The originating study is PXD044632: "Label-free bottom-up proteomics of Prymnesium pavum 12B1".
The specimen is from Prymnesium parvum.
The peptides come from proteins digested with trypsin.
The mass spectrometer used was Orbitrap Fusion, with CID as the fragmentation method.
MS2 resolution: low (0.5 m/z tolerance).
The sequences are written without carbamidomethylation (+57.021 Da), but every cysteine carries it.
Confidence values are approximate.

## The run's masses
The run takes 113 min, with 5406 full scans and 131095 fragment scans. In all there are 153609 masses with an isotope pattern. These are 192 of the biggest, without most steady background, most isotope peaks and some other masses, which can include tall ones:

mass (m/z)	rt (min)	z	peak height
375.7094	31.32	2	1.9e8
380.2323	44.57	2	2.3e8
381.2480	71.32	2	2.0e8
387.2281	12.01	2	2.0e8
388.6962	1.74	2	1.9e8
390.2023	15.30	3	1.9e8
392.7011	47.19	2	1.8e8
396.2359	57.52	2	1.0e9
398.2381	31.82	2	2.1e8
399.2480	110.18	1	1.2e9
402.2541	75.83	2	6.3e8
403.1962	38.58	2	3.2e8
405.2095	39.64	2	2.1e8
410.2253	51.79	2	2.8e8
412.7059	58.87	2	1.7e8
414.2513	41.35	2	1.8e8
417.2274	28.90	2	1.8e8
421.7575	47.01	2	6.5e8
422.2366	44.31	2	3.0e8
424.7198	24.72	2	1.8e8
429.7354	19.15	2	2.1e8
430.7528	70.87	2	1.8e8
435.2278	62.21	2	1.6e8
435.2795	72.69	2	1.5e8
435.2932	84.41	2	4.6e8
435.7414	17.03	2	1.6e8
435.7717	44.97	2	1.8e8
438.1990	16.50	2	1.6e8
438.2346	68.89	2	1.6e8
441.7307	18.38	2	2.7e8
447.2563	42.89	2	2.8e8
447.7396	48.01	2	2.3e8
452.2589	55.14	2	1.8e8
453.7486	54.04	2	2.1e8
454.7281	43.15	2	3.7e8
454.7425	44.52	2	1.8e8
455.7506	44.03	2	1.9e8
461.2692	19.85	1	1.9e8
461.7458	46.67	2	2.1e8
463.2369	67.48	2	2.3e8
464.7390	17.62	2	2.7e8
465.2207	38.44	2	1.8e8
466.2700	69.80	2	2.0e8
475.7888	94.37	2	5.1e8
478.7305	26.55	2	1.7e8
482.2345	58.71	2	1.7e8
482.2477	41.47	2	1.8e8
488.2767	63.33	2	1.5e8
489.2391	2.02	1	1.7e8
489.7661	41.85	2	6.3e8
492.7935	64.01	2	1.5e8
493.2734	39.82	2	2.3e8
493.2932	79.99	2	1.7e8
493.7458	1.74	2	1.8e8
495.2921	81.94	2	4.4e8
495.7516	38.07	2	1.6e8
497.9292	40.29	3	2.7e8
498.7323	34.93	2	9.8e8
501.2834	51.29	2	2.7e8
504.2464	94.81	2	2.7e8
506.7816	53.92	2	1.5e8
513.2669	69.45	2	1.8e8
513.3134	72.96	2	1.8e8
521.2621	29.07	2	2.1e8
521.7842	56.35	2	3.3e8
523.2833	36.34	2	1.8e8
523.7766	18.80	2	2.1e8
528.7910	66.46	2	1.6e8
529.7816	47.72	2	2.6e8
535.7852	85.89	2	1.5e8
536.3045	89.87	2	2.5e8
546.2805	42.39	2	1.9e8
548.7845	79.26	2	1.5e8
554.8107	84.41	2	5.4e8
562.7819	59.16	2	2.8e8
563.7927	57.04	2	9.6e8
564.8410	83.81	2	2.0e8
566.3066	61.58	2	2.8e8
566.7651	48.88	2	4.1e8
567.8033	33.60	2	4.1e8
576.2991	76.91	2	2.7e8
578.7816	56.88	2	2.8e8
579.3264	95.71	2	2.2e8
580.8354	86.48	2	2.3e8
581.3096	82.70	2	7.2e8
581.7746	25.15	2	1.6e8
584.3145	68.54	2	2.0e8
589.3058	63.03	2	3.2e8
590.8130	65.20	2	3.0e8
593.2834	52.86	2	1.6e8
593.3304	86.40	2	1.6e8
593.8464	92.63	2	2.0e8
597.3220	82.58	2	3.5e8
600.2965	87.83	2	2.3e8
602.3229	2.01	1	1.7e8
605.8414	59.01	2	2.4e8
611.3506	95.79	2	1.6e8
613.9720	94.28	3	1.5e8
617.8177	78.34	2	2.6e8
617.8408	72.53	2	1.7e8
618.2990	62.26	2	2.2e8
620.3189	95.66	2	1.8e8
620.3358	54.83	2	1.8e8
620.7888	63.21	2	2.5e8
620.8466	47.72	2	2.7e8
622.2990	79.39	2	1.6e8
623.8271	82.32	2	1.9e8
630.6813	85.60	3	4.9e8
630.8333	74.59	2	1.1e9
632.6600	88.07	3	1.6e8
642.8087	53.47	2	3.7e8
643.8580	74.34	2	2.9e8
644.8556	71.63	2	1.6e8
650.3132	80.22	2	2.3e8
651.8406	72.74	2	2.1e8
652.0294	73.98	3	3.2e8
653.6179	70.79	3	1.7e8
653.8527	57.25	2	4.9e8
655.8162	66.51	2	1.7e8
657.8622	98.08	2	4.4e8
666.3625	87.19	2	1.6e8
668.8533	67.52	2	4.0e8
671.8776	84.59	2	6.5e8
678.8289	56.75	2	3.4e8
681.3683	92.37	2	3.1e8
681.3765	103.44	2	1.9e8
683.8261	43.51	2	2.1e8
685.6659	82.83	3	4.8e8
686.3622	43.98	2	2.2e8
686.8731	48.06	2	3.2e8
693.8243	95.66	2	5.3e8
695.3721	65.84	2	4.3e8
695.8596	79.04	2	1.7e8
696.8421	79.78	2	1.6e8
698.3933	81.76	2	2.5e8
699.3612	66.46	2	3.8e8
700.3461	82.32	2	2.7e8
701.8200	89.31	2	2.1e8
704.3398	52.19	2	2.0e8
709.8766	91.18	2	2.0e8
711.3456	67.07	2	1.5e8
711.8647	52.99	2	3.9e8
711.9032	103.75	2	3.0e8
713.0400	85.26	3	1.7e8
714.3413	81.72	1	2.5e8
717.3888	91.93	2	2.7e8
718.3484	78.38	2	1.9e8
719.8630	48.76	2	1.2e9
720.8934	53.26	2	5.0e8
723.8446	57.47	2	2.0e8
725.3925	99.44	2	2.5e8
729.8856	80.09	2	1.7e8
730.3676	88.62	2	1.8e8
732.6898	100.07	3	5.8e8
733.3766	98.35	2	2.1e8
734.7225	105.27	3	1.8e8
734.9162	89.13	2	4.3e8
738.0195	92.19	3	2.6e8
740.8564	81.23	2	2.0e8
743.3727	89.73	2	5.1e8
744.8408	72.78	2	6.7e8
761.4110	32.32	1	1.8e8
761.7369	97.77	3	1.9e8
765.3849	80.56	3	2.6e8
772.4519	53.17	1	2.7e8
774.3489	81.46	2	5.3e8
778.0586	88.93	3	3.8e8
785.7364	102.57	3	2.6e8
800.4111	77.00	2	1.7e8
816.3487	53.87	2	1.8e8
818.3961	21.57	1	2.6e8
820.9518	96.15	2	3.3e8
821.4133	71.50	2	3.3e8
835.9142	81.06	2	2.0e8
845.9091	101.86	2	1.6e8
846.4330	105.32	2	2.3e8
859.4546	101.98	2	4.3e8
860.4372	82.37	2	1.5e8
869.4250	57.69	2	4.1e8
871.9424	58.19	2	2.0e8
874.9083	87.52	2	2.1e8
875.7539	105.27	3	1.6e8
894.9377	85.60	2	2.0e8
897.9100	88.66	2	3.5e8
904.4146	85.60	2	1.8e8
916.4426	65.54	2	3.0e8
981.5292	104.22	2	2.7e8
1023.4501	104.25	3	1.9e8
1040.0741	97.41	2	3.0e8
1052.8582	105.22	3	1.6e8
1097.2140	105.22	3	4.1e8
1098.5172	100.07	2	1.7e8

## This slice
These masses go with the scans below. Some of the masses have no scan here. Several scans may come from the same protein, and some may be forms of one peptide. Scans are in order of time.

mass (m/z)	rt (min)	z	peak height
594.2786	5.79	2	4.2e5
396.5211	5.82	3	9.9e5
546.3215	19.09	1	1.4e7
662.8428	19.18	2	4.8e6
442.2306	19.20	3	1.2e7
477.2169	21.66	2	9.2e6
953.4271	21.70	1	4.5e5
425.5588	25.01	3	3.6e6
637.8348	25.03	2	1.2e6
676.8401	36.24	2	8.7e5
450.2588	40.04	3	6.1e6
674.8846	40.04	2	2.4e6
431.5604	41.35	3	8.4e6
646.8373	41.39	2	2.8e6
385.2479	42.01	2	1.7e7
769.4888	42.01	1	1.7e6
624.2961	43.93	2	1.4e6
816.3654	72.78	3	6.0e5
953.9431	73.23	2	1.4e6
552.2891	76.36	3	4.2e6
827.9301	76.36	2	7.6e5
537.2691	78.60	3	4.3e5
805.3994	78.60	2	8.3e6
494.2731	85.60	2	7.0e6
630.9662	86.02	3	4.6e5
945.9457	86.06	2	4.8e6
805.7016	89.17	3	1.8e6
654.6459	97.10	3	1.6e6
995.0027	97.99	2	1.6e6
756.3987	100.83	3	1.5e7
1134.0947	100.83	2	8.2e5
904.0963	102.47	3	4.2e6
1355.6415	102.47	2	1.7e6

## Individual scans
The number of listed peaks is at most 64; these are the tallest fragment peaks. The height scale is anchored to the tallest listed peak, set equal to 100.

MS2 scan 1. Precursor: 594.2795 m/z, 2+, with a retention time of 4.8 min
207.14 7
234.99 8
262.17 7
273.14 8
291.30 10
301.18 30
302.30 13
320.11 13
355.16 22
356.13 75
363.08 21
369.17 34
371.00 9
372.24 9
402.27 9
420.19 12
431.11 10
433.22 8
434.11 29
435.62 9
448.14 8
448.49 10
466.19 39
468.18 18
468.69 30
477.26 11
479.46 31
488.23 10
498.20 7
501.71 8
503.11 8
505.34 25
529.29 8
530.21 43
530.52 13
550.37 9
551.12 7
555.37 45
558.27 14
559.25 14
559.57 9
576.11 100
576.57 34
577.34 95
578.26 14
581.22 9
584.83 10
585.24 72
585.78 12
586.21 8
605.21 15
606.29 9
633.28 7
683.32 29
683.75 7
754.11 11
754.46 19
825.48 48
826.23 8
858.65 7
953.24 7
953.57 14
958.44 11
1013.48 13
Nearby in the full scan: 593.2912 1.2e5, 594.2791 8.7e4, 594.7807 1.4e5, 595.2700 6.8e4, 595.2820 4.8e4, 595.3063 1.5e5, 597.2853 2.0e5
Candidate peptides:
- AYQAAQGEGHR (firm, 99%)
Source protein: Glycine cleavage system P protein (AB1Y20_017002, A0AB34I7M3)
Marked peaks:
207.14  a2
369.17  y3
488.23  b5-NH3
498.20  y4
505.34  b5
555.37  y5
585.24  parent-H2O²⁺
633.28  b6
683.32  y6
754.46  y7
825.48  y8
858.65  b9-H2O
953.57  y9
1013.48  b10

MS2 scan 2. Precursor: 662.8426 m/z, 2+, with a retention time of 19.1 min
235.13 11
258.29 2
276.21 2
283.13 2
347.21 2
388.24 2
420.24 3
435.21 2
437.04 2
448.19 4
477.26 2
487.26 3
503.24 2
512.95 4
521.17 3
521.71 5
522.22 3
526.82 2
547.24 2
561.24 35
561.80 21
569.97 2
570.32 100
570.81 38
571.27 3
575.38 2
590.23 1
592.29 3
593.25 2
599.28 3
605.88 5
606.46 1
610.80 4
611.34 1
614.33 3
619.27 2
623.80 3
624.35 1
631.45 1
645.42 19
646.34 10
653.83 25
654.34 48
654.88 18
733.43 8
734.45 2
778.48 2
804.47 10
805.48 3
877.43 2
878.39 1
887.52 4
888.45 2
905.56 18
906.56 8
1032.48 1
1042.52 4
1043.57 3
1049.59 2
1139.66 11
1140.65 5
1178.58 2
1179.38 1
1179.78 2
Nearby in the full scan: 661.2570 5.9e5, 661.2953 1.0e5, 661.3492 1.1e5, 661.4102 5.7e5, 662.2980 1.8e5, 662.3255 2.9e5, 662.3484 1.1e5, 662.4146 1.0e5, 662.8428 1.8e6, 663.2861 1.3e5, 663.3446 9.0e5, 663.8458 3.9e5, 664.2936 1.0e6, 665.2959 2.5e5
Candidate peptides:
- NAPHTASVVTAEK (firm, 99%)
Source protein: Glycine cleavage system P protein (AB1Y20_017002, A0AB34I7M3)
Marked peaks:
276.21  y2
347.21  y3
420.24  b4
448.19  y4
521.17  b5
521.71  y10²⁺
561.24  y11-H2O²⁺
570.32  y11²⁺
592.29  b6
593.25  b6 iso1
605.88  y12²⁺
646.34  y6
654.34  parent-H2O²⁺
733.43  y7
734.45  y7 iso1
804.47  y8
805.48  y8 iso1
877.43  b9
878.39  b9 iso1
887.52  y9-H2O
905.56  y9
906.56  y9 iso1
1042.52  y10
1043.57  y10 iso1
1049.59  b11
1139.66  y11
1140.65  y11 iso1
1178.58  b12

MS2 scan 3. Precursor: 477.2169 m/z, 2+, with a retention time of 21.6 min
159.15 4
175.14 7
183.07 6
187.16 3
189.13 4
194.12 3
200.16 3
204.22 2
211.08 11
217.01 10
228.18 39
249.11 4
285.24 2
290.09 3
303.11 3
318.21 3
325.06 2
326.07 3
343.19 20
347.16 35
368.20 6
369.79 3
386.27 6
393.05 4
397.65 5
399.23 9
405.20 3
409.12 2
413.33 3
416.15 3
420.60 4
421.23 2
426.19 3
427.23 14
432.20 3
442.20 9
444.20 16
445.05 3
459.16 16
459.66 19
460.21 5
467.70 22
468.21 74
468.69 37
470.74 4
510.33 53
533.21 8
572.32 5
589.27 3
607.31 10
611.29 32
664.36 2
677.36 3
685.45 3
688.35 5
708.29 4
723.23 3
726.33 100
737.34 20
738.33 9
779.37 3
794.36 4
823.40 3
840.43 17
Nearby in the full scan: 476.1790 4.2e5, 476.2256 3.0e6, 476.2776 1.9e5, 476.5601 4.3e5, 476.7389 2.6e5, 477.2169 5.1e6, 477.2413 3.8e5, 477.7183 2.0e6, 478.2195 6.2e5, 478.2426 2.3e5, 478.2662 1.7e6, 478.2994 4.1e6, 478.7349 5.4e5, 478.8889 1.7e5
Candidate peptides:
- LNDTYGDR (firm, 99%)
Source protein: Glycine cleavage system P protein (AB1Y20_017002, A0AB34I7M3)
Marked peaks:
175.14  y1
200.16  a2
211.08  b2-NH3
228.18  b2
290.09  y2
326.07  b3-NH3
343.19  b3
347.16  y3
426.19  b4-H2O
427.23  b4-NH3
444.20  b4
445.05  b4 iso1
468.21  parent-H2O²⁺
510.33  y4
589.27  b5-H2O
607.31  b5
611.29  y5
664.36  b6
708.29  y6-H2O
726.33  y6
779.37  b7
823.40  y7-NH3
840.43  y7

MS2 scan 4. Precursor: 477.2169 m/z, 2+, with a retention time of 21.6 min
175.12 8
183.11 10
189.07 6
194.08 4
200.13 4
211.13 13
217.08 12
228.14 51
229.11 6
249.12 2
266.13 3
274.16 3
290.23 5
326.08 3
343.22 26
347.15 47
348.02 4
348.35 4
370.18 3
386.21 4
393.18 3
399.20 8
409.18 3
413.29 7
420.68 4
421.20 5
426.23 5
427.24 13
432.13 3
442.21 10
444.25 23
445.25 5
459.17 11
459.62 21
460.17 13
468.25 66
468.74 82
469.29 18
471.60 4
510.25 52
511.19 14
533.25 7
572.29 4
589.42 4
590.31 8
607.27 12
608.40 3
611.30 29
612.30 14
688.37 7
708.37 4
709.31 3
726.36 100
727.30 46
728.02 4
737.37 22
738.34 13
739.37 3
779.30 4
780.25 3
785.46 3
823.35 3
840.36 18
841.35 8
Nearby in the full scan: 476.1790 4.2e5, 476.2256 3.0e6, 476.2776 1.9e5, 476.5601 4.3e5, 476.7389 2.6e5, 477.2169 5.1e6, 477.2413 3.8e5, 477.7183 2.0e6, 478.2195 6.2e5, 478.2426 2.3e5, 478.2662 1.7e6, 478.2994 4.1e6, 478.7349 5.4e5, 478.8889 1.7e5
Same precursor as scan 3 and at about the same time. The peaks in common include that scan's b7, y1, y2, y3, y4, y5, y6 and y7.
Candidate peptides:
- LNDTYGDR (firm, 99%)
Source protein: Glycine cleavage system P protein (AB1Y20_017002, A0AB34I7M3)
Marked peaks:
175.12  y1
200.13  a2
211.13  b2-NH3
228.14  b2
290.23  y2
326.08  b3-NH3
343.22  b3
347.15  y3
420.68  y7²⁺
426.23  b4-H2O
427.24  b4-NH3
444.25  b4
445.25  b4 iso1
468.25  parent-H2O²⁺
510.25  y4
511.19  y4 iso1
590.31  b5-NH3
607.27  b5
608.40  b5 iso1
611.30  y5
612.30  y5 iso1
708.37  y6-H2O
726.36  y6
727.30  y6 iso1
779.30  b7
780.25  b7 iso1
823.35  y7-NH3
840.36  y7
841.35  y7 iso1

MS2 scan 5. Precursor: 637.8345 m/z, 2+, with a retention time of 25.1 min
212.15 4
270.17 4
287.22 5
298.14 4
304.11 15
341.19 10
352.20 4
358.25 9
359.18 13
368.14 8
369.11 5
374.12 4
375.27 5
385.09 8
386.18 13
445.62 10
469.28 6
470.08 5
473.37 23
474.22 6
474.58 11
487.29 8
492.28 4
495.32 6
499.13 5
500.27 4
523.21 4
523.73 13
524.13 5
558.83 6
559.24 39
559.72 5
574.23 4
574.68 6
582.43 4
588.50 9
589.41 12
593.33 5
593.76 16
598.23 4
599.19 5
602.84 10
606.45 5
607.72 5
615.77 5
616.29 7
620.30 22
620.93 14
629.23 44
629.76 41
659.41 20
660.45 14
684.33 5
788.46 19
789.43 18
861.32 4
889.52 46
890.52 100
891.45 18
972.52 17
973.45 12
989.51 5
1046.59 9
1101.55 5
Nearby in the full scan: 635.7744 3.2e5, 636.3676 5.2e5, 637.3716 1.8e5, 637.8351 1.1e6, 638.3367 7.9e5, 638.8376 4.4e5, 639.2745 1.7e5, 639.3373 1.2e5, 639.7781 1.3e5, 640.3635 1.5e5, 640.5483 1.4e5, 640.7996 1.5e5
Candidate peptides:
- ASAGVTEADVAKR (firm, 99%)
Source protein: Glycine cleavage system P protein (AB1Y20_017002, A0AB34I7M3)
Marked peaks:
212.15  b3-H2O
270.17  b4-NH3
287.22  b4
358.25  a5
368.14  b5-H2O
386.18  b5
445.62  y8²⁺
469.28  b6-H2O
473.37  y4
474.22  y4 iso1
487.29  b6
559.24  y11²⁺
588.50  y5
598.23  b7-H2O
616.29  b7
629.23  parent-H2O²⁺
629.76  parent-NH3²⁺
659.41  y6
788.46  y7
889.52  y8
972.52  b11
973.45  b11 iso1

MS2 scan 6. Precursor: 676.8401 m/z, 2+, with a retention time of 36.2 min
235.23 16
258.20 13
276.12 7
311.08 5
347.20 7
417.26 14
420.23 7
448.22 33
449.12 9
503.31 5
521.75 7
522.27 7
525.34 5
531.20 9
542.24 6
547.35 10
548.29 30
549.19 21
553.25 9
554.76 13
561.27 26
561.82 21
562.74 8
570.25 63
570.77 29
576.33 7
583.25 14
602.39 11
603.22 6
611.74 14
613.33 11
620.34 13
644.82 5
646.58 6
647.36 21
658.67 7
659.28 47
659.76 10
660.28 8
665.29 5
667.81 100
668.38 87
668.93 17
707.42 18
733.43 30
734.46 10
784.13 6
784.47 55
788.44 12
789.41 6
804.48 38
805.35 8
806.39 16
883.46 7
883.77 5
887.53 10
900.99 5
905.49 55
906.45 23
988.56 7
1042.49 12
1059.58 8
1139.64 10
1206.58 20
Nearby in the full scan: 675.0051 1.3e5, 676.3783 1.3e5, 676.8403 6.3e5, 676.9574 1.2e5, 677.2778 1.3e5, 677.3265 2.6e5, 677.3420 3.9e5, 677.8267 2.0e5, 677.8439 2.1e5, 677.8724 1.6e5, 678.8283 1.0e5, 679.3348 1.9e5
Relative to scan 2, the neutral mass is about 28.00 Da heavier. The peaks in common include that scan's y3, y7, y8, y9, y10, y10²⁺, y11 and y11²⁺. Shifted by that mass: that scan's b6 to 620.34, b12 to 1206.58.
Candidate peptides:
- (fo)-NAPHTASVVTAEK (good, 85%)
Source protein: Glycine cleavage system P protein (AB1Y20_017002, A0AB34I7M3)
Marked peaks:
258.20  y2-H2O
276.12  y2
311.08  b3
347.20  y3
420.23  a4
448.22  y4 or b4
521.75  y10²⁺
531.20  b5-H2O
547.35  y5
570.25  y11²⁺
620.34  b6
667.81  parent-H2O²⁺
707.42  b7
733.43  y7
734.46  y7 iso1
788.44  b8-H2O
804.48  y8
805.35  y8 iso1
806.39  b8
887.53  y9-H2O or b9-H2O
905.49  y9
906.45  y9 iso1
988.56  b10-H2O
1042.49  y10
1059.58  b11-H2O
1139.64  y11
1206.58  b12

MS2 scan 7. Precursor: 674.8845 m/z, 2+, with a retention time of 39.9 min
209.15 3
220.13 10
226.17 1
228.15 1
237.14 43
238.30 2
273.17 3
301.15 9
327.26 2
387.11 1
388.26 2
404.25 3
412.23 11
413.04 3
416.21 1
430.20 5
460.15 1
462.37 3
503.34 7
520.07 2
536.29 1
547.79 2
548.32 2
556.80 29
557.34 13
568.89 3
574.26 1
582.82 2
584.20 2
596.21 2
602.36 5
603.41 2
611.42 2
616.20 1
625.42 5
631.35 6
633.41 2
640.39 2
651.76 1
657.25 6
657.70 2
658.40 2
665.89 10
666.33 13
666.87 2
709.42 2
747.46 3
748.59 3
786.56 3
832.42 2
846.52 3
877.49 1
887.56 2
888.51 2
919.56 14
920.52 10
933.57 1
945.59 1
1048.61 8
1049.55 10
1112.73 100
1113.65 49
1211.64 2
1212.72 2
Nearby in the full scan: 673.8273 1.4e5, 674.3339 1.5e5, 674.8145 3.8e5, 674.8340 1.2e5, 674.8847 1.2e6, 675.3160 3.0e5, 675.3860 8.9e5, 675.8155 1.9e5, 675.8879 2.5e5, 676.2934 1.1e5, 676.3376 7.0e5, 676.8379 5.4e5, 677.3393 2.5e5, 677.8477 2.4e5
Candidate peptides:
- VHPQTLAVVQTR (firm, 99%)
Source protein: Glycine cleavage system P protein (AB1Y20_017002, A0AB34I7M3)
Marked peaks:
209.15  a2
220.13  b2-NH3
237.14  b2
404.25  y3
462.37  b4
503.34  y4
556.80  y10²⁺
602.36  y5
603.41  y5 iso1
625.42  y11²⁺
665.89  parent-H2O²⁺
747.46  b7
786.56  y7
846.52  b8
887.56  y8
945.59  b9
1112.73  y10
1113.65  y10 iso1

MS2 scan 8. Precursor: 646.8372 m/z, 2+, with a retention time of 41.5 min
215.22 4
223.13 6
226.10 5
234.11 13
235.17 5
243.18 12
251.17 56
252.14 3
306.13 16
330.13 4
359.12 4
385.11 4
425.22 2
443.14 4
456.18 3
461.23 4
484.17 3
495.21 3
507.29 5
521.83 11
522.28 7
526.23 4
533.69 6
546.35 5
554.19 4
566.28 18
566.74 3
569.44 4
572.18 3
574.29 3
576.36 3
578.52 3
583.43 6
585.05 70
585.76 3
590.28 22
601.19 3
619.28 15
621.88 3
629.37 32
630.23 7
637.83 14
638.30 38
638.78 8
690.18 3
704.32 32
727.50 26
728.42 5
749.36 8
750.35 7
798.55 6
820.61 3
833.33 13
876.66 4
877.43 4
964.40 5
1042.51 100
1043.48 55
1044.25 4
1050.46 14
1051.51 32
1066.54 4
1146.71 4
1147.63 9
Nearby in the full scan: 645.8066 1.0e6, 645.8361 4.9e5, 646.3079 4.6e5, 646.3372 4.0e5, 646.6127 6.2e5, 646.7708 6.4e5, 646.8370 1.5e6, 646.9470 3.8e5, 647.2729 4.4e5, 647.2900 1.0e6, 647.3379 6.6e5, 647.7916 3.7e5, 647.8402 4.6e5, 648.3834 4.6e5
Candidate peptides:
- IHPFAPPEQTR (firm, 99%)
Source protein: Glycine cleavage system P protein (AB1Y20_017002, A0AB34I7M3)
Marked peaks:
223.13  a2
234.11  b2-NH3
251.17  b2
330.13  b3-H2O
495.21  b4
521.83  y9²⁺
566.28  b5
590.28  y10²⁺
638.30  parent-H2O²⁺
727.50  y6
728.42  y6 iso1
1042.51  y9
1043.48  y9 iso1

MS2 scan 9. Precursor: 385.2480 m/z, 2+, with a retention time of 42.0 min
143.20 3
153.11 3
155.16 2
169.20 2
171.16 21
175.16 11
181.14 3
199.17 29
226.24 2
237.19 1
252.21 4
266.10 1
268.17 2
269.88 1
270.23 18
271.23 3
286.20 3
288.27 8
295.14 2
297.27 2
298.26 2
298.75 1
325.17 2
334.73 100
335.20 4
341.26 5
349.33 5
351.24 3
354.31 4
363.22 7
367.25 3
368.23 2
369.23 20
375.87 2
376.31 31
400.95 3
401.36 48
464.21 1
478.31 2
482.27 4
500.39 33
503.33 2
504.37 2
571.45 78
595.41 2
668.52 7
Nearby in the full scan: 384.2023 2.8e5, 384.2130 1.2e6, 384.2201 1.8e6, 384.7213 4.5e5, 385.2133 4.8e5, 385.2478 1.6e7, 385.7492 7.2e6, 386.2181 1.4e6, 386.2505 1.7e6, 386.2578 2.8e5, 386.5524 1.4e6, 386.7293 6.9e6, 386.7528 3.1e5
Candidate peptides:
- TPAVILR (firm, 99%)
Source protein: Glycine cleavage system P protein (AB1Y20_017002, A0AB34I7M3)
Marked peaks:
171.16  a2
175.16  y1
181.14  b2-H2O
199.17  b2
252.21  b3-H2O
270.23  b3
286.20  y5²⁺
288.27  y2
334.73  y6²⁺
341.26  a4
351.24  b4-H2O
369.23  b4
376.31  parent-H2O²⁺
401.36  y3
482.27  b5
500.39  y4
571.45  y5
595.41  b6
668.52  y6

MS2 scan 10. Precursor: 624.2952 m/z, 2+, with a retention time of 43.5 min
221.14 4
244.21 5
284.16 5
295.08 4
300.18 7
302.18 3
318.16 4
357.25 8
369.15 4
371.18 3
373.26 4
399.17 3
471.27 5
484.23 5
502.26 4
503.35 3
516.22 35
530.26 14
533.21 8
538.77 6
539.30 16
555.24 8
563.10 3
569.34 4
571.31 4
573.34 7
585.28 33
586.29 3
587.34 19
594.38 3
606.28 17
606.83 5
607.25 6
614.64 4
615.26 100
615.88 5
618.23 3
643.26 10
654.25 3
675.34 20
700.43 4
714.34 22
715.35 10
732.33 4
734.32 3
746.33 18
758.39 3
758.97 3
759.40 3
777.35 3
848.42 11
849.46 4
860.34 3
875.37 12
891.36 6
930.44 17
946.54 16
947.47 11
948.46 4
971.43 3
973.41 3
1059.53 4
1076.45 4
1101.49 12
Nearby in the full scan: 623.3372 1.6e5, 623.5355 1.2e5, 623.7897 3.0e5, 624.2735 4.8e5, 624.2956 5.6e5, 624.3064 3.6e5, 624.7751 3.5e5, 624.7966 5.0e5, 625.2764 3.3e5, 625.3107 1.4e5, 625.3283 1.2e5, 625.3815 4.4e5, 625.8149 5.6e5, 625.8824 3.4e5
Candidate peptides:
- GLM(ox)SQEDNPLK (firm, 99%)
Source protein: Glycine cleavage system P protein (AB1Y20_017002, A0AB34I7M3)
Marked peaks:
300.18  b3-H2O
318.16  b3
357.25  y3
471.27  y4
516.22  b5-NH3
530.26  y9-H2O²⁺
533.21  b5
539.30  y9²⁺
569.34  y5-NH3
615.26  parent-H2O²⁺
715.35  y6
777.35  b7
891.36  b8
930.44  y8
971.43  b9-NH3
1059.53  y9-H2O
1101.49  b10

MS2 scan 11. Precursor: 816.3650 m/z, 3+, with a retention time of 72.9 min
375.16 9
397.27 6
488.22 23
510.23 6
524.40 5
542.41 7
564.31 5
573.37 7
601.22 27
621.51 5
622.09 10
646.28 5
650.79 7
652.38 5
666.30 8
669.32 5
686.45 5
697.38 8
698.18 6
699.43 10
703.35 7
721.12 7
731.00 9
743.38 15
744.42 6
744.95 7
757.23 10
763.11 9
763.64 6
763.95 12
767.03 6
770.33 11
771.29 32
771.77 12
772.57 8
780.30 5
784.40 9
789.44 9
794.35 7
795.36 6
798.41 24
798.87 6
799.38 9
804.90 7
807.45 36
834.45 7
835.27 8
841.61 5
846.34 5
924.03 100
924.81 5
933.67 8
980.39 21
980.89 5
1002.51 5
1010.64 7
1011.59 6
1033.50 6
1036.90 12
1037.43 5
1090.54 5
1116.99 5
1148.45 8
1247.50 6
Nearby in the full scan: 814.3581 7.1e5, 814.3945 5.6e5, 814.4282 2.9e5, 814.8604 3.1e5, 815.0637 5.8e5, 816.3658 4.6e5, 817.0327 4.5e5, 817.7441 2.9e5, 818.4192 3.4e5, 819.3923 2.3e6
Candidate peptides:
- DVCLIPVSAHGTNPASAAM(ox)CGM(ox)R (good, 90%)
Source protein: Glycine cleavage system P protein (AB1Y20_017002, A0AB34I7M3)
Marked peaks:
375.16  b3
488.22  b4
601.22  b5
757.23  y6
767.03  b15²⁺
924.03  y18²⁺
980.39  y19²⁺
1036.90  y20²⁺
1116.99  y21²⁺

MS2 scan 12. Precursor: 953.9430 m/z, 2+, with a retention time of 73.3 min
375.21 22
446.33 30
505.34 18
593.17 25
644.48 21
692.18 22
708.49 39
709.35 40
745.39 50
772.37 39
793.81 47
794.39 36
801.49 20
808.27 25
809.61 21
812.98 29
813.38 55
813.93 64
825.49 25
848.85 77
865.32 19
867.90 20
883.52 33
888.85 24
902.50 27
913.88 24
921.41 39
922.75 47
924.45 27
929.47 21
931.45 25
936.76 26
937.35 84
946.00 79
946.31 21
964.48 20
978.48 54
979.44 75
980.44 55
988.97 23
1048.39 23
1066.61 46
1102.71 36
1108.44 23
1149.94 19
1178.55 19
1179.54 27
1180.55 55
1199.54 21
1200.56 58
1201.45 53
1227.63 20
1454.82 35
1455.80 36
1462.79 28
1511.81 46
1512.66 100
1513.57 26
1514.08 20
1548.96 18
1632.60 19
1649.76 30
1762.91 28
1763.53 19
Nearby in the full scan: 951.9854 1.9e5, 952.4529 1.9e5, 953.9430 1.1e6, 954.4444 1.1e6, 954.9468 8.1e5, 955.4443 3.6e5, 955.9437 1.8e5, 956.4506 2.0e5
Candidate peptides:
- IVAIGCDAEGNVDM(ox)ADLK (good, 90%)
Source protein: Glycine cleavage system P protein (AB1Y20_017002, A0AB34I7M3)
Marked peaks:
375.21  y3
446.33  y4
593.17  y5
708.49  y6
921.41  y8
929.47  b9
978.48  y9
1178.55  y11
1199.54  b12

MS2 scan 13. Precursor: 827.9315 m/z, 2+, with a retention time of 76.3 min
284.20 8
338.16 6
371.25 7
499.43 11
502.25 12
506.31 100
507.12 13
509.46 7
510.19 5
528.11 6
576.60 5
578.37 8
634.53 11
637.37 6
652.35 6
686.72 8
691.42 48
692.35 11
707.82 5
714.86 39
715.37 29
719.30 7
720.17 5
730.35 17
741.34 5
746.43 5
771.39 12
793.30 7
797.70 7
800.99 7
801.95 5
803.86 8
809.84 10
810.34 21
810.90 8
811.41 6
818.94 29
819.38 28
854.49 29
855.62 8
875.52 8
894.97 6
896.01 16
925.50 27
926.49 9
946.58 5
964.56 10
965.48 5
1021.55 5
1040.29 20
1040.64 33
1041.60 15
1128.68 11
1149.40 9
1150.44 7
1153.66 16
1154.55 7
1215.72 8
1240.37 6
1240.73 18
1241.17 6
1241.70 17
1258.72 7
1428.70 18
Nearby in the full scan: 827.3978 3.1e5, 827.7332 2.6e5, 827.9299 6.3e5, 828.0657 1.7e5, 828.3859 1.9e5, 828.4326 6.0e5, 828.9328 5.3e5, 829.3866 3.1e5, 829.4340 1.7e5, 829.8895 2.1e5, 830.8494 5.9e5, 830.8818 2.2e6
Candidate peptides:
- IIGMSIDAYGKPAYR (firm, 99%)
Source protein: Glycine cleavage system P protein (AB1Y20_017002, A0AB34I7M3)
Marked peaks:
284.20  b3
338.16  y2
502.25  b5
506.31  y4
507.12  y4 iso1
634.53  y5
691.42  y6
692.35  y6 iso1
714.86  y13²⁺
730.35  b7
771.39  y14²⁺
818.94  parent-H2O²⁺
854.49  y7
855.62  y7 iso1
925.50  y8
926.49  y8 iso1
946.58  b9-H2O
964.56  b9
965.48  b9 iso1
1021.55  b10
1040.64  y9
1041.60  y9 iso1
1153.66  y10
1154.55  y10 iso1
1240.73  y11
1428.70  y13

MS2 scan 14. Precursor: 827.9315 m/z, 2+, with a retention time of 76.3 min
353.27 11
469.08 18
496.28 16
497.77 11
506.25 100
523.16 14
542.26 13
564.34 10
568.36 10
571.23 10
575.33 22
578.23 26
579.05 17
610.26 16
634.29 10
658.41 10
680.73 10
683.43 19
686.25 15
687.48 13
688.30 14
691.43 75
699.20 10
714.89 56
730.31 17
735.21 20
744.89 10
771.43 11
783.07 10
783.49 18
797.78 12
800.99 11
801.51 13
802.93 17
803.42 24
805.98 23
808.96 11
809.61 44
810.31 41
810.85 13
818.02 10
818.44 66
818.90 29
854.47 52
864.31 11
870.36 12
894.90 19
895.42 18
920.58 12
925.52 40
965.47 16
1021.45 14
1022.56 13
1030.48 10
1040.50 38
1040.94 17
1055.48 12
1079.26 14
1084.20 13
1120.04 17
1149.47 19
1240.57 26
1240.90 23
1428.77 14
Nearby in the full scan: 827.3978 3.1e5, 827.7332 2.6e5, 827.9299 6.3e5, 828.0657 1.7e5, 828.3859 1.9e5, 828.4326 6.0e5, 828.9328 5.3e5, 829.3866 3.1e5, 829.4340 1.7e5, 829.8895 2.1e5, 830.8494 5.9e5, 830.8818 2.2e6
Same precursor as scan 13 and at about the same time. Shared peaks include scan 13's y6, y7, y8, y9, y11, y13, y13²⁺ and y14²⁺.
Candidate peptides:
- IIGMSIDAYGKPAYR (firm, 99%)
Source protein: Glycine cleavage system P protein (AB1Y20_017002, A0AB34I7M3)
Marked peaks:
506.25  y4
634.29  y5
691.43  y6
714.89  y13²⁺
730.31  b7
771.43  y14²⁺
801.51  b8
818.44  parent-H2O²⁺
854.47  y7
925.52  y8
1021.45  b10
1040.50  y9
1149.47  b11
1240.57  y11
1428.77  y13

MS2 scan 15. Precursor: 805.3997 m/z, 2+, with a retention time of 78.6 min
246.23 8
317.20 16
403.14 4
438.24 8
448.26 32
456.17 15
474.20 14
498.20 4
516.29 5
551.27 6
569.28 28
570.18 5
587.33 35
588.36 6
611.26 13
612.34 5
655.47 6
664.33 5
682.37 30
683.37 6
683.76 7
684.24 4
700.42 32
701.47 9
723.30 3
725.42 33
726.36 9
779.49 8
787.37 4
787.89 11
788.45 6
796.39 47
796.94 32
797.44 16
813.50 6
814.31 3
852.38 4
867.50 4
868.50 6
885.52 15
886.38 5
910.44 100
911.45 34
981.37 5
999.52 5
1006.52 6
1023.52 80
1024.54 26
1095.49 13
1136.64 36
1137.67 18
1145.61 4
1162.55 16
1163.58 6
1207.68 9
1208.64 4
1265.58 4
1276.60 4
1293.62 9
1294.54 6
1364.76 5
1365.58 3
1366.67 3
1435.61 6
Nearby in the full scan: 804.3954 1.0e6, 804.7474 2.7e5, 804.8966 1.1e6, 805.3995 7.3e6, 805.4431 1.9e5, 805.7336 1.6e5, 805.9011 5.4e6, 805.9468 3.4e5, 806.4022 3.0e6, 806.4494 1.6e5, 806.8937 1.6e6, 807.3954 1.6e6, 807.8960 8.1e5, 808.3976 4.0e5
Candidate peptides:
- ATETAILNANYMAAR (firm, 99%)
Source protein: Glycine cleavage system P protein (AB1Y20_017002, A0AB34I7M3)
Marked peaks:
246.23  y2
317.20  y3
403.14  b4
448.26  y4
456.17  b5-H2O
474.20  b5
569.28  b6-H2O
570.18  b6-H2O iso1
587.33  b6
588.36  b6 iso1
611.26  y5
612.34  y5 iso1
682.37  b7-H2O
683.37  b7-H2O iso1
700.42  b7
701.47  b7 iso1
725.42  y6
726.36  y6 iso1
867.50  b9-H2O
868.50  b9-NH3
885.52  b9
886.38  b9 iso1
910.44  y8
911.45  y8 iso1
999.52  b10
1006.52  y9-NH3
1023.52  y9
1024.54  y9 iso1
1136.64  y10
1137.67  y10 iso1
1145.61  b11-NH3
1162.55  b11
1163.58  b11 iso1
1207.68  y11
1208.64  y11 iso1
1265.58  a12
1276.60  b12-NH3
1293.62  b12
1294.54  b12 iso1
1364.76  b13
1365.58  b13 iso1
1435.61  b14

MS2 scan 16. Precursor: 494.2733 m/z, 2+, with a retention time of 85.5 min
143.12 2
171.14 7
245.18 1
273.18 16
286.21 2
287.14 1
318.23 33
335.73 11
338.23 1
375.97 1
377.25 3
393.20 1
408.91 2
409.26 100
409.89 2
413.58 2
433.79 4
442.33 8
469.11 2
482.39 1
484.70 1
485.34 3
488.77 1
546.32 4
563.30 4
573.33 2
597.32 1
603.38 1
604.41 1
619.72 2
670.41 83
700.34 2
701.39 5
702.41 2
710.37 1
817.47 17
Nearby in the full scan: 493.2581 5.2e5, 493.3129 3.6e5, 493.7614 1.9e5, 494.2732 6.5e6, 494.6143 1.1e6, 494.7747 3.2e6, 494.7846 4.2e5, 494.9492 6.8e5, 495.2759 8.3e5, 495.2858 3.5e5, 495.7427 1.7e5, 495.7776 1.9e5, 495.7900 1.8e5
Candidate peptides:
- AVFPMPGLR (firm, 99%)
Source protein: Glycine cleavage system P protein (AB1Y20_017002, A0AB34I7M3)
Marked peaks:
143.12  a2
171.14  b2
318.23  b3
335.73  y6²⁺
409.26  y7²⁺
442.33  y4
485.34  parent-H2O²⁺
546.32  b5
670.41  y6
700.34  b7
817.47  y7

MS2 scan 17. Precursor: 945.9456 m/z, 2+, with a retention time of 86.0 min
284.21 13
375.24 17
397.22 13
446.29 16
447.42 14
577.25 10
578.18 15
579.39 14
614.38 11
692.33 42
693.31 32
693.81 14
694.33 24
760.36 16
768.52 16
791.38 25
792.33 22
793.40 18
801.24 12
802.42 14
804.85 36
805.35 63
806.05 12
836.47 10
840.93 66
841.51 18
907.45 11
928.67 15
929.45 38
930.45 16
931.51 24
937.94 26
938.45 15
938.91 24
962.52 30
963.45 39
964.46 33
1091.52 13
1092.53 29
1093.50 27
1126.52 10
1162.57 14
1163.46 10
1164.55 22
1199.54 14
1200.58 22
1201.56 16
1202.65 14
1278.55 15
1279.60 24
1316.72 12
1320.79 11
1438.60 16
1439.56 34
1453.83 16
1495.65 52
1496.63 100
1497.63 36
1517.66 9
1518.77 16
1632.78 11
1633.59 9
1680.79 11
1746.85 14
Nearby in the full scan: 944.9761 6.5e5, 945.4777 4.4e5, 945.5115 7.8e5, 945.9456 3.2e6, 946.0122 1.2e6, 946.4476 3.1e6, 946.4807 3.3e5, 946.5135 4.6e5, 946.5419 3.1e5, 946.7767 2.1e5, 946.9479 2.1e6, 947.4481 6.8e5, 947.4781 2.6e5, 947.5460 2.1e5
Against scan 12, the neutral mass is about 15.99 Da lighter. The peaks in common include that scan's b9, b12, y3 and y4. Moved by the same mass: scan 12's y5 to 577.25, y6 to 692.33, y9 to 962.52, y11 to 1162.57.
Candidate peptides:
- IVAIGCDAEGNVDMADLK (firm, 99%)
Source protein: Glycine cleavage system P protein (AB1Y20_017002, A0AB34I7M3)
Marked peaks:
284.21  b3
375.24  y3
397.22  b4
446.29  y4
577.25  y5
614.38  b6
692.33  y6
791.38  y7
804.85  y15²⁺
929.45  b9
930.45  b9 iso1
962.52  y9
1091.52  y10
1162.57  y11
1163.46  y11 iso1
1199.54  b12

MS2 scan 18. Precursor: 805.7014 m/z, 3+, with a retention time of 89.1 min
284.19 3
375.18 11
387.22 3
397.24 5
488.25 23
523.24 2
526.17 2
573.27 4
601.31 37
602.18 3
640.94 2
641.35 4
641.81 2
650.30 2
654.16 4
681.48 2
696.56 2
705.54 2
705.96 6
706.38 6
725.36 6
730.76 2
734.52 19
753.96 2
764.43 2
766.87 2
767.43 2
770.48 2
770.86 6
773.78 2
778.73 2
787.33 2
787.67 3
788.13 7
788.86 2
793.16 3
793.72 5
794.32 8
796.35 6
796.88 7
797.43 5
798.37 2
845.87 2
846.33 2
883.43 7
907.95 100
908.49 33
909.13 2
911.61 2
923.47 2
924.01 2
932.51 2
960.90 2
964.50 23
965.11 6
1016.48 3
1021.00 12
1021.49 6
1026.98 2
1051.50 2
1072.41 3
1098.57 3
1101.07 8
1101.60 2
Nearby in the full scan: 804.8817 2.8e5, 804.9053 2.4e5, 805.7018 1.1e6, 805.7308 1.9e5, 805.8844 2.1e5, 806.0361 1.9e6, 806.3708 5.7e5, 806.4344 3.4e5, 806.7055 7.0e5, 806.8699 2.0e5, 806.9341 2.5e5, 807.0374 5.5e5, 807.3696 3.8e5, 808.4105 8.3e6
Against scan 11, this peptide measures about 31.99 Da lighter. Recurring here: that scan's b3, b4 and b5. Moved by the same mass, divided by the ion's charge: scan 11's y6 to 725.36, y18²⁺ to 907.95, y19²⁺ to 964.50, y20²⁺ to 1021.00, y21²⁺ to 1101.07.
Candidate peptides:
- DVCLIPVSAHGTNPASAAMCGMR (firm, 99%)
Source protein: Glycine cleavage system P protein (AB1Y20_017002, A0AB34I7M3)
Marked peaks:
375.18  b3
488.25  b4
523.24  y4
601.31  b5
602.18  b5 iso1
725.36  y6
734.52  y21³⁺
796.35  y7
883.43  y8
907.95  y18²⁺
964.50  y19²⁺
1021.00  y20²⁺
1051.50  y10
1101.07  y21²⁺

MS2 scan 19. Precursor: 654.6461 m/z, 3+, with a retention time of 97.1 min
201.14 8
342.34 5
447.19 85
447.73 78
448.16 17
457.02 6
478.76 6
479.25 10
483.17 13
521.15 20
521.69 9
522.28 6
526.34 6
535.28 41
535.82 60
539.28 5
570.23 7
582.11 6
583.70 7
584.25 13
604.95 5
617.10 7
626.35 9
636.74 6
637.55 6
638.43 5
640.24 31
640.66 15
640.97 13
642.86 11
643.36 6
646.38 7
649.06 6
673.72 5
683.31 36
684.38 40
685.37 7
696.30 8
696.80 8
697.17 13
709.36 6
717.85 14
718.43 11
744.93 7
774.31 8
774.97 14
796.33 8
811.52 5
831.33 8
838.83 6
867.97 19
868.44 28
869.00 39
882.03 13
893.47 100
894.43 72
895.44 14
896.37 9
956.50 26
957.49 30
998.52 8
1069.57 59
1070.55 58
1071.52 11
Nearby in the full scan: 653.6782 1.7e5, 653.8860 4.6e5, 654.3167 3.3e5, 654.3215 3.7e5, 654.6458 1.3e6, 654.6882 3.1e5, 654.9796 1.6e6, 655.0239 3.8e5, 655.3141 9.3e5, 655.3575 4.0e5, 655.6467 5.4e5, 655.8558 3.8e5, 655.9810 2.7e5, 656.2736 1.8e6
Candidate peptides:
- DISLVHCMIPLGSCTMK (firm, 99%)
Source protein: Glycine cleavage system P protein (AB1Y20_017002, A0AB34I7M3)
Marked peaks:
201.14  a2
342.34  y6²⁺
447.19  y8²⁺
478.76  b8²⁺
521.15  y4-H2O
526.34  b9-H2O²⁺
535.28  b9²⁺
539.28  y4
584.25  b10²⁺
626.35  y5
640.24  b11²⁺
683.31  y6
717.85  y12²⁺
796.33  y7
893.47  y8
894.43  y8 iso1
956.50  b8
1069.57  b9

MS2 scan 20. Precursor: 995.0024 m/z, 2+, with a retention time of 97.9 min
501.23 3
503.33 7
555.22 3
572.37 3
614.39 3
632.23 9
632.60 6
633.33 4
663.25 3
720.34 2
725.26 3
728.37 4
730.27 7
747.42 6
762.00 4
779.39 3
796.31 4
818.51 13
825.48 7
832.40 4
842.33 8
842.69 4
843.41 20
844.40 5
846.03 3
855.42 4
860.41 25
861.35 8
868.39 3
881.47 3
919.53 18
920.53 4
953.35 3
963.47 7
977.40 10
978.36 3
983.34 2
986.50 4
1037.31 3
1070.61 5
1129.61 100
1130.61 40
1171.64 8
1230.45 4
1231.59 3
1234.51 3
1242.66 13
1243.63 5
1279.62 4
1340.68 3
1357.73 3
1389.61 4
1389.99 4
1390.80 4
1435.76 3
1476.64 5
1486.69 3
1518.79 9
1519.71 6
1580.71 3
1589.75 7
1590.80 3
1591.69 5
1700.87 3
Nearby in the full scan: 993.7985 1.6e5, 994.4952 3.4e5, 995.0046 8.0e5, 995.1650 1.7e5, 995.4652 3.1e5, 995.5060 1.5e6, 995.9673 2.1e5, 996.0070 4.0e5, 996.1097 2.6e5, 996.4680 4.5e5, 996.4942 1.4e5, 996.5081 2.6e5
Candidate peptides:
- LNATAEM(ox)IPITWETINR (firm, 99%)
Source protein: Glycine cleavage system P protein (AB1Y20_017002, A0AB34I7M3)
Marked peaks:
503.33  y4
572.37  a6
614.39  y5-H2O
632.23  y5
730.27  b7-NH3
747.42  b7
818.51  y6
842.33  b8-H2O
843.41  b8-NH3
844.40  b8-NH3 iso1
846.03  y14²⁺
860.41  b8
861.35  b8 iso1
881.47  y15²⁺
919.53  y7
920.53  y7 iso1
1070.61  b10
1129.61  y9
1130.61  y9 iso1
1171.64  b11
1242.66  y10
1243.63  y10 iso1
1340.68  b12-NH3
1357.73  b12
1486.69  b13
1518.79  y12
1519.71  y12 iso1
1589.75  y13
1590.80  y13 iso1
1700.87  b15

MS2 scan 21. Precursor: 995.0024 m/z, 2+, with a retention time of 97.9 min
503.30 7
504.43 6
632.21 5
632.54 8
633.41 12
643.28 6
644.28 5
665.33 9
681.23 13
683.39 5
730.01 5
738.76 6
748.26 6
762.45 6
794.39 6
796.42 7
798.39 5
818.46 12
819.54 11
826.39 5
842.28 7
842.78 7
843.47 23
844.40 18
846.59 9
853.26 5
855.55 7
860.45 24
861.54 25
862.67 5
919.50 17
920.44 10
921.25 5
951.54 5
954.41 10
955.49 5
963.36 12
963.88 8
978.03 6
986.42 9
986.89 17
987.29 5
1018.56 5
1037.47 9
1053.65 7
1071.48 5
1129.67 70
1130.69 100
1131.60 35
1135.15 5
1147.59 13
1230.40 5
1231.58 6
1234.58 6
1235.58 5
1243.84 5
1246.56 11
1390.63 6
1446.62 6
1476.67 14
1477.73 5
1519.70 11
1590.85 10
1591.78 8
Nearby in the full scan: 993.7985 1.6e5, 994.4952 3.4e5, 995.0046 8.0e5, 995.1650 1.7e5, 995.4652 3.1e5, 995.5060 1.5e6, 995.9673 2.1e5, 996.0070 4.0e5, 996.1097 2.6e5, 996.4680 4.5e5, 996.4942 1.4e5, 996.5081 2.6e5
The same precursor as scan 20 and at about the same time. Shared peaks include that scan's b8, y4, y5, y6, y7 and y9.
Candidate peptides:
- LNATAEM(ox)IPITWETINR (good, 90%)
Source protein: Glycine cleavage system P protein (AB1Y20_017002, A0AB34I7M3)
Marked peaks:
503.30  y4
632.54  y5
818.46  y6
843.47  b8-NH3
860.45  b8
919.50  y7
920.44  y7 iso1
986.89  parent-NH3²⁺
1053.65  b10-NH3
1129.67  y9

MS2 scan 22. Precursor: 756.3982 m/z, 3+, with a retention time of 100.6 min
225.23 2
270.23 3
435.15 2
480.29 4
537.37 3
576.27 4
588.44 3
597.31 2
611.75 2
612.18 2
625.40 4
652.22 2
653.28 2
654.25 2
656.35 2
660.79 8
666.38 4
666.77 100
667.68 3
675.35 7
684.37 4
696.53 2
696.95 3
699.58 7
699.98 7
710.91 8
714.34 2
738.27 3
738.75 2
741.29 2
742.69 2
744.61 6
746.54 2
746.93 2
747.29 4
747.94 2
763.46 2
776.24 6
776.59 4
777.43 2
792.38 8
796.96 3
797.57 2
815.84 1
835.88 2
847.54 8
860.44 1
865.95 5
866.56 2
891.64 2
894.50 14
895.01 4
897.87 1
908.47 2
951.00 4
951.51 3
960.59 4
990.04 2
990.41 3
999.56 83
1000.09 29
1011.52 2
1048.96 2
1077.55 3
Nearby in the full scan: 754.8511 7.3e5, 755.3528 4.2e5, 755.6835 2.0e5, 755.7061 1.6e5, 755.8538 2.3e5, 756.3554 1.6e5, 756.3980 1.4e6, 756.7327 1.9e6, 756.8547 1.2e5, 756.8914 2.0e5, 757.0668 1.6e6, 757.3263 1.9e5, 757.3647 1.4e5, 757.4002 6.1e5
Candidate peptides:
- LGVPLGFGGPHAGFLATSDNLAR (firm, 99%)
Source protein: Glycine cleavage system P protein (AB1Y20_017002, A0AB34I7M3)
Marked peaks:
270.23  b3
480.29  b5
537.37  b6
588.44  y5
666.38  b7-H2O
666.77  y20³⁺
675.35  y6
684.37  b7
710.91  b15²⁺
741.29  b8
746.54  b16²⁺
776.24  y7
792.38  y16²⁺
796.96  b17²⁺
847.54  y8
865.95  y17²⁺
894.50  y18²⁺
951.00  y19²⁺
960.59  y9
999.56  y20²⁺
1048.96  y21²⁺
1077.55  y22²⁺

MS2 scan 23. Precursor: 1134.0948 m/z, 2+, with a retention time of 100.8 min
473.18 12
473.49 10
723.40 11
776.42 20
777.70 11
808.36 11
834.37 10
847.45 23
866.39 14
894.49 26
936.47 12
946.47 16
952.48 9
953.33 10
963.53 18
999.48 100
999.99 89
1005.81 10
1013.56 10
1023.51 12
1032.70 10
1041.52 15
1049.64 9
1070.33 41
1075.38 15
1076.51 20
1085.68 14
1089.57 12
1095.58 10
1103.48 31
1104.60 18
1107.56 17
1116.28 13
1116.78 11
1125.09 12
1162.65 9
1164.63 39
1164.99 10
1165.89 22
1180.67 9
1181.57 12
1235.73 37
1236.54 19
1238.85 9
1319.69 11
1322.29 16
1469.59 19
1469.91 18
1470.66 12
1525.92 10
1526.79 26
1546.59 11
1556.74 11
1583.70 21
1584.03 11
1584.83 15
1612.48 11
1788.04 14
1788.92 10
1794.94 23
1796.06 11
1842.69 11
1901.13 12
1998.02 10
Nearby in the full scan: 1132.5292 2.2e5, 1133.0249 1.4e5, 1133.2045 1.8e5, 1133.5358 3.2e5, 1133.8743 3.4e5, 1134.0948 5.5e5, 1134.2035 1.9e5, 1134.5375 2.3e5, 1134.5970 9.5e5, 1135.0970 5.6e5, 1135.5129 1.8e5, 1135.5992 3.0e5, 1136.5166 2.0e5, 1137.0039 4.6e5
Same neutral mass as scan 22, in a different charge state and at about the same time. The peaks in common include that scan's y7, y8, y18²⁺ and y20²⁺.
Candidate peptides:
- LGVPLGFGGPHAGFLATSDNLAR (firm, 99%)
Source protein: Glycine cleavage system P protein (AB1Y20_017002, A0AB34I7M3)
Marked peaks:
473.18  y4
723.40  b8-H2O
776.42  y7
847.45  y8
894.49  y18²⁺
999.48  y20²⁺
1032.70  b11
1085.68  b12-H2O
1089.57  y10-H2O
1103.48  b12
1104.60  b12 iso1
1107.56  y10
1125.09  parent-H2O²⁺
1164.63  y11
1235.73  y12
1236.54  y12 iso1
1469.91  y14
1526.79  y15
1583.70  y16
1788.04  y18
1788.92  y18 iso1
1794.94  b19
1796.06  b19 iso1
1901.13  y19
1998.02  y20

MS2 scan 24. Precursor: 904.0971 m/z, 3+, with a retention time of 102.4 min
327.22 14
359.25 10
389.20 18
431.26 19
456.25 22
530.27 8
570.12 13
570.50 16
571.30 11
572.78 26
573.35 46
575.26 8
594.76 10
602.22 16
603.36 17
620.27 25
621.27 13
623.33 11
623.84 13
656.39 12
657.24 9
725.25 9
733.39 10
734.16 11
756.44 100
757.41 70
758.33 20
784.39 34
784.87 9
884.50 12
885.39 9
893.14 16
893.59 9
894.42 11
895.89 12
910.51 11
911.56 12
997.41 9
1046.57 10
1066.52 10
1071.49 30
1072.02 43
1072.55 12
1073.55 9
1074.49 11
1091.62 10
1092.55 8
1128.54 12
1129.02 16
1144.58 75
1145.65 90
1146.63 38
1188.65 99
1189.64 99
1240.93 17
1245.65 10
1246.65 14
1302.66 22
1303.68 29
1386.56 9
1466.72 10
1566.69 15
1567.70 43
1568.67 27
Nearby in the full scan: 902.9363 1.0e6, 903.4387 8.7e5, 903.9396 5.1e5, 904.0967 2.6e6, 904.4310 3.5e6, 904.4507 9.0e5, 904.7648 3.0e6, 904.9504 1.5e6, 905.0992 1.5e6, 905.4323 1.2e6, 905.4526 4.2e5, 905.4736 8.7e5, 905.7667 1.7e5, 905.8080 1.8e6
Candidate peptides:
- NVLENPGWYTQYTPYQPEVAQGR (firm, 99%)
Source protein: Glycine cleavage system P protein (AB1Y20_017002, A0AB34I7M3)
Marked peaks:
327.22  b3
431.26  y4
456.25  b4
530.27  y5
572.78  y10²⁺
623.33  y11²⁺
733.39  b12²⁺
756.44  y7
884.50  y8
910.51  b8
1071.49  y18²⁺
1144.58  y10
1245.65  y11
1302.66  b11
1566.69  b13

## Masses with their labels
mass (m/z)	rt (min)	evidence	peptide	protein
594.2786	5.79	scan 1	AYQAAQGEGHR	Glycine cleavage system P protein (A0AB34I7M3)
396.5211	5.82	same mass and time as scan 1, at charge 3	AYQAAQGEGHR	Glycine cleavage system P protein (A0AB34I7M3)
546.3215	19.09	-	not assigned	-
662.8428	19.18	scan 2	NAPHTASVVTAEK	Glycine cleavage system P protein (A0AB34I7M3)
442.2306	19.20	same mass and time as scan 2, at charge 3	NAPHTASVVTAEK	Glycine cleavage system P protein (A0AB34I7M3)
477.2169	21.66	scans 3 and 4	LNDTYGDR	Glycine cleavage system P protein (A0AB34I7M3)
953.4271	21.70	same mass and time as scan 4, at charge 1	LNDTYGDR	Glycine cleavage system P protein (A0AB34I7M3)
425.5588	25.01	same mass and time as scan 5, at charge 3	ASAGVTEADVAKR	Glycine cleavage system P protein (A0AB34I7M3)
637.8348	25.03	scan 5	ASAGVTEADVAKR	Glycine cleavage system P protein (A0AB34I7M3)
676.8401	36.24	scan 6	(fo)-NAPHTASVVTAEK	Glycine cleavage system P protein (A0AB34I7M3)
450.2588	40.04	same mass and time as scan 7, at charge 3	VHPQTLAVVQTR	Glycine cleavage system P protein (A0AB34I7M3)
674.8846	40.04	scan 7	VHPQTLAVVQTR	Glycine cleavage system P protein (A0AB34I7M3)
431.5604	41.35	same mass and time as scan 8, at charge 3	IHPFAPPEQTR	Glycine cleavage system P protein (A0AB34I7M3)
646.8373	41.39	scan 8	IHPFAPPEQTR	Glycine cleavage system P protein (A0AB34I7M3)
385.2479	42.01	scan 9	TPAVILR	Glycine cleavage system P protein (A0AB34I7M3)
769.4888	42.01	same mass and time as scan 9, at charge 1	TPAVILR	Glycine cleavage system P protein (A0AB34I7M3)
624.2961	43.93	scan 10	GLM(ox)SQEDNPLK	Glycine cleavage system P protein (A0AB34I7M3)
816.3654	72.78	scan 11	DVCLIPVSAHGTNPASAAM(ox)CGM(ox)R	Glycine cleavage system P protein (A0AB34I7M3)
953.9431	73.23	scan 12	IVAIGCDAEGNVDM(ox)ADLK	Glycine cleavage system P protein (A0AB34I7M3)
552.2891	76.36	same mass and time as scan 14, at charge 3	IIGMSIDAYGKPAYR	Glycine cleavage system P protein (A0AB34I7M3)
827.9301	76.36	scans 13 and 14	IIGMSIDAYGKPAYR	Glycine cleavage system P protein (A0AB34I7M3)
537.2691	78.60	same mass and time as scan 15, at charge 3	ATETAILNANYMAAR	Glycine cleavage system P protein (A0AB34I7M3)
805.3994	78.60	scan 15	ATETAILNANYMAAR	Glycine cleavage system P protein (A0AB34I7M3)
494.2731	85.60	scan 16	AVFPMPGLR	Glycine cleavage system P protein (A0AB34I7M3)
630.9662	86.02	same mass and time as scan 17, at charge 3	IVAIGCDAEGNVDMADLK	Glycine cleavage system P protein (A0AB34I7M3)
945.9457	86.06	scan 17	IVAIGCDAEGNVDMADLK	Glycine cleavage system P protein (A0AB34I7M3)
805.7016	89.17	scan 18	DVCLIPVSAHGTNPASAAMCGMR	Glycine cleavage system P protein (A0AB34I7M3)
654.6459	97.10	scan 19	DISLVHCMIPLGSCTMK	Glycine cleavage system P protein (A0AB34I7M3)
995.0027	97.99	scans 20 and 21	LNATAEM(ox)IPITWETINR	Glycine cleavage system P protein (A0AB34I7M3)
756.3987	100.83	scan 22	LGVPLGFGGPHAGFLATSDNLAR	Glycine cleavage system P protein (A0AB34I7M3)
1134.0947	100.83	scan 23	LGVPLGFGGPHAGFLATSDNLAR	Glycine cleavage system P protein (A0AB34I7M3)
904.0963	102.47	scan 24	NVLENPGWYTQYTPYQPEVAQGR	Glycine cleavage system P protein (A0AB34I7M3)
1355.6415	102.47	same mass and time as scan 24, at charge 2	NVLENPGWYTQYTPYQPEVAQGR	Glycine cleavage system P protein (A0AB34I7M3)

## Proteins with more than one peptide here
- Scans 1, 2, 3, 4, 5, 6, 7, 8, 9, 10, 11, 12, 13, 14, 15, 16, 17, 18, 19, 20, 21, 22, 23 and 24: 17 peptides of Glycine cleavage system P protein (AB1Y20_017002, A0AB34I7M3). These scans cover residues 106-135, 190-201, 284-306, 312-326, 510-554, 596-647, 791-805, 834-846, 898-921, 931-939 and 950-957 of its 980 residues.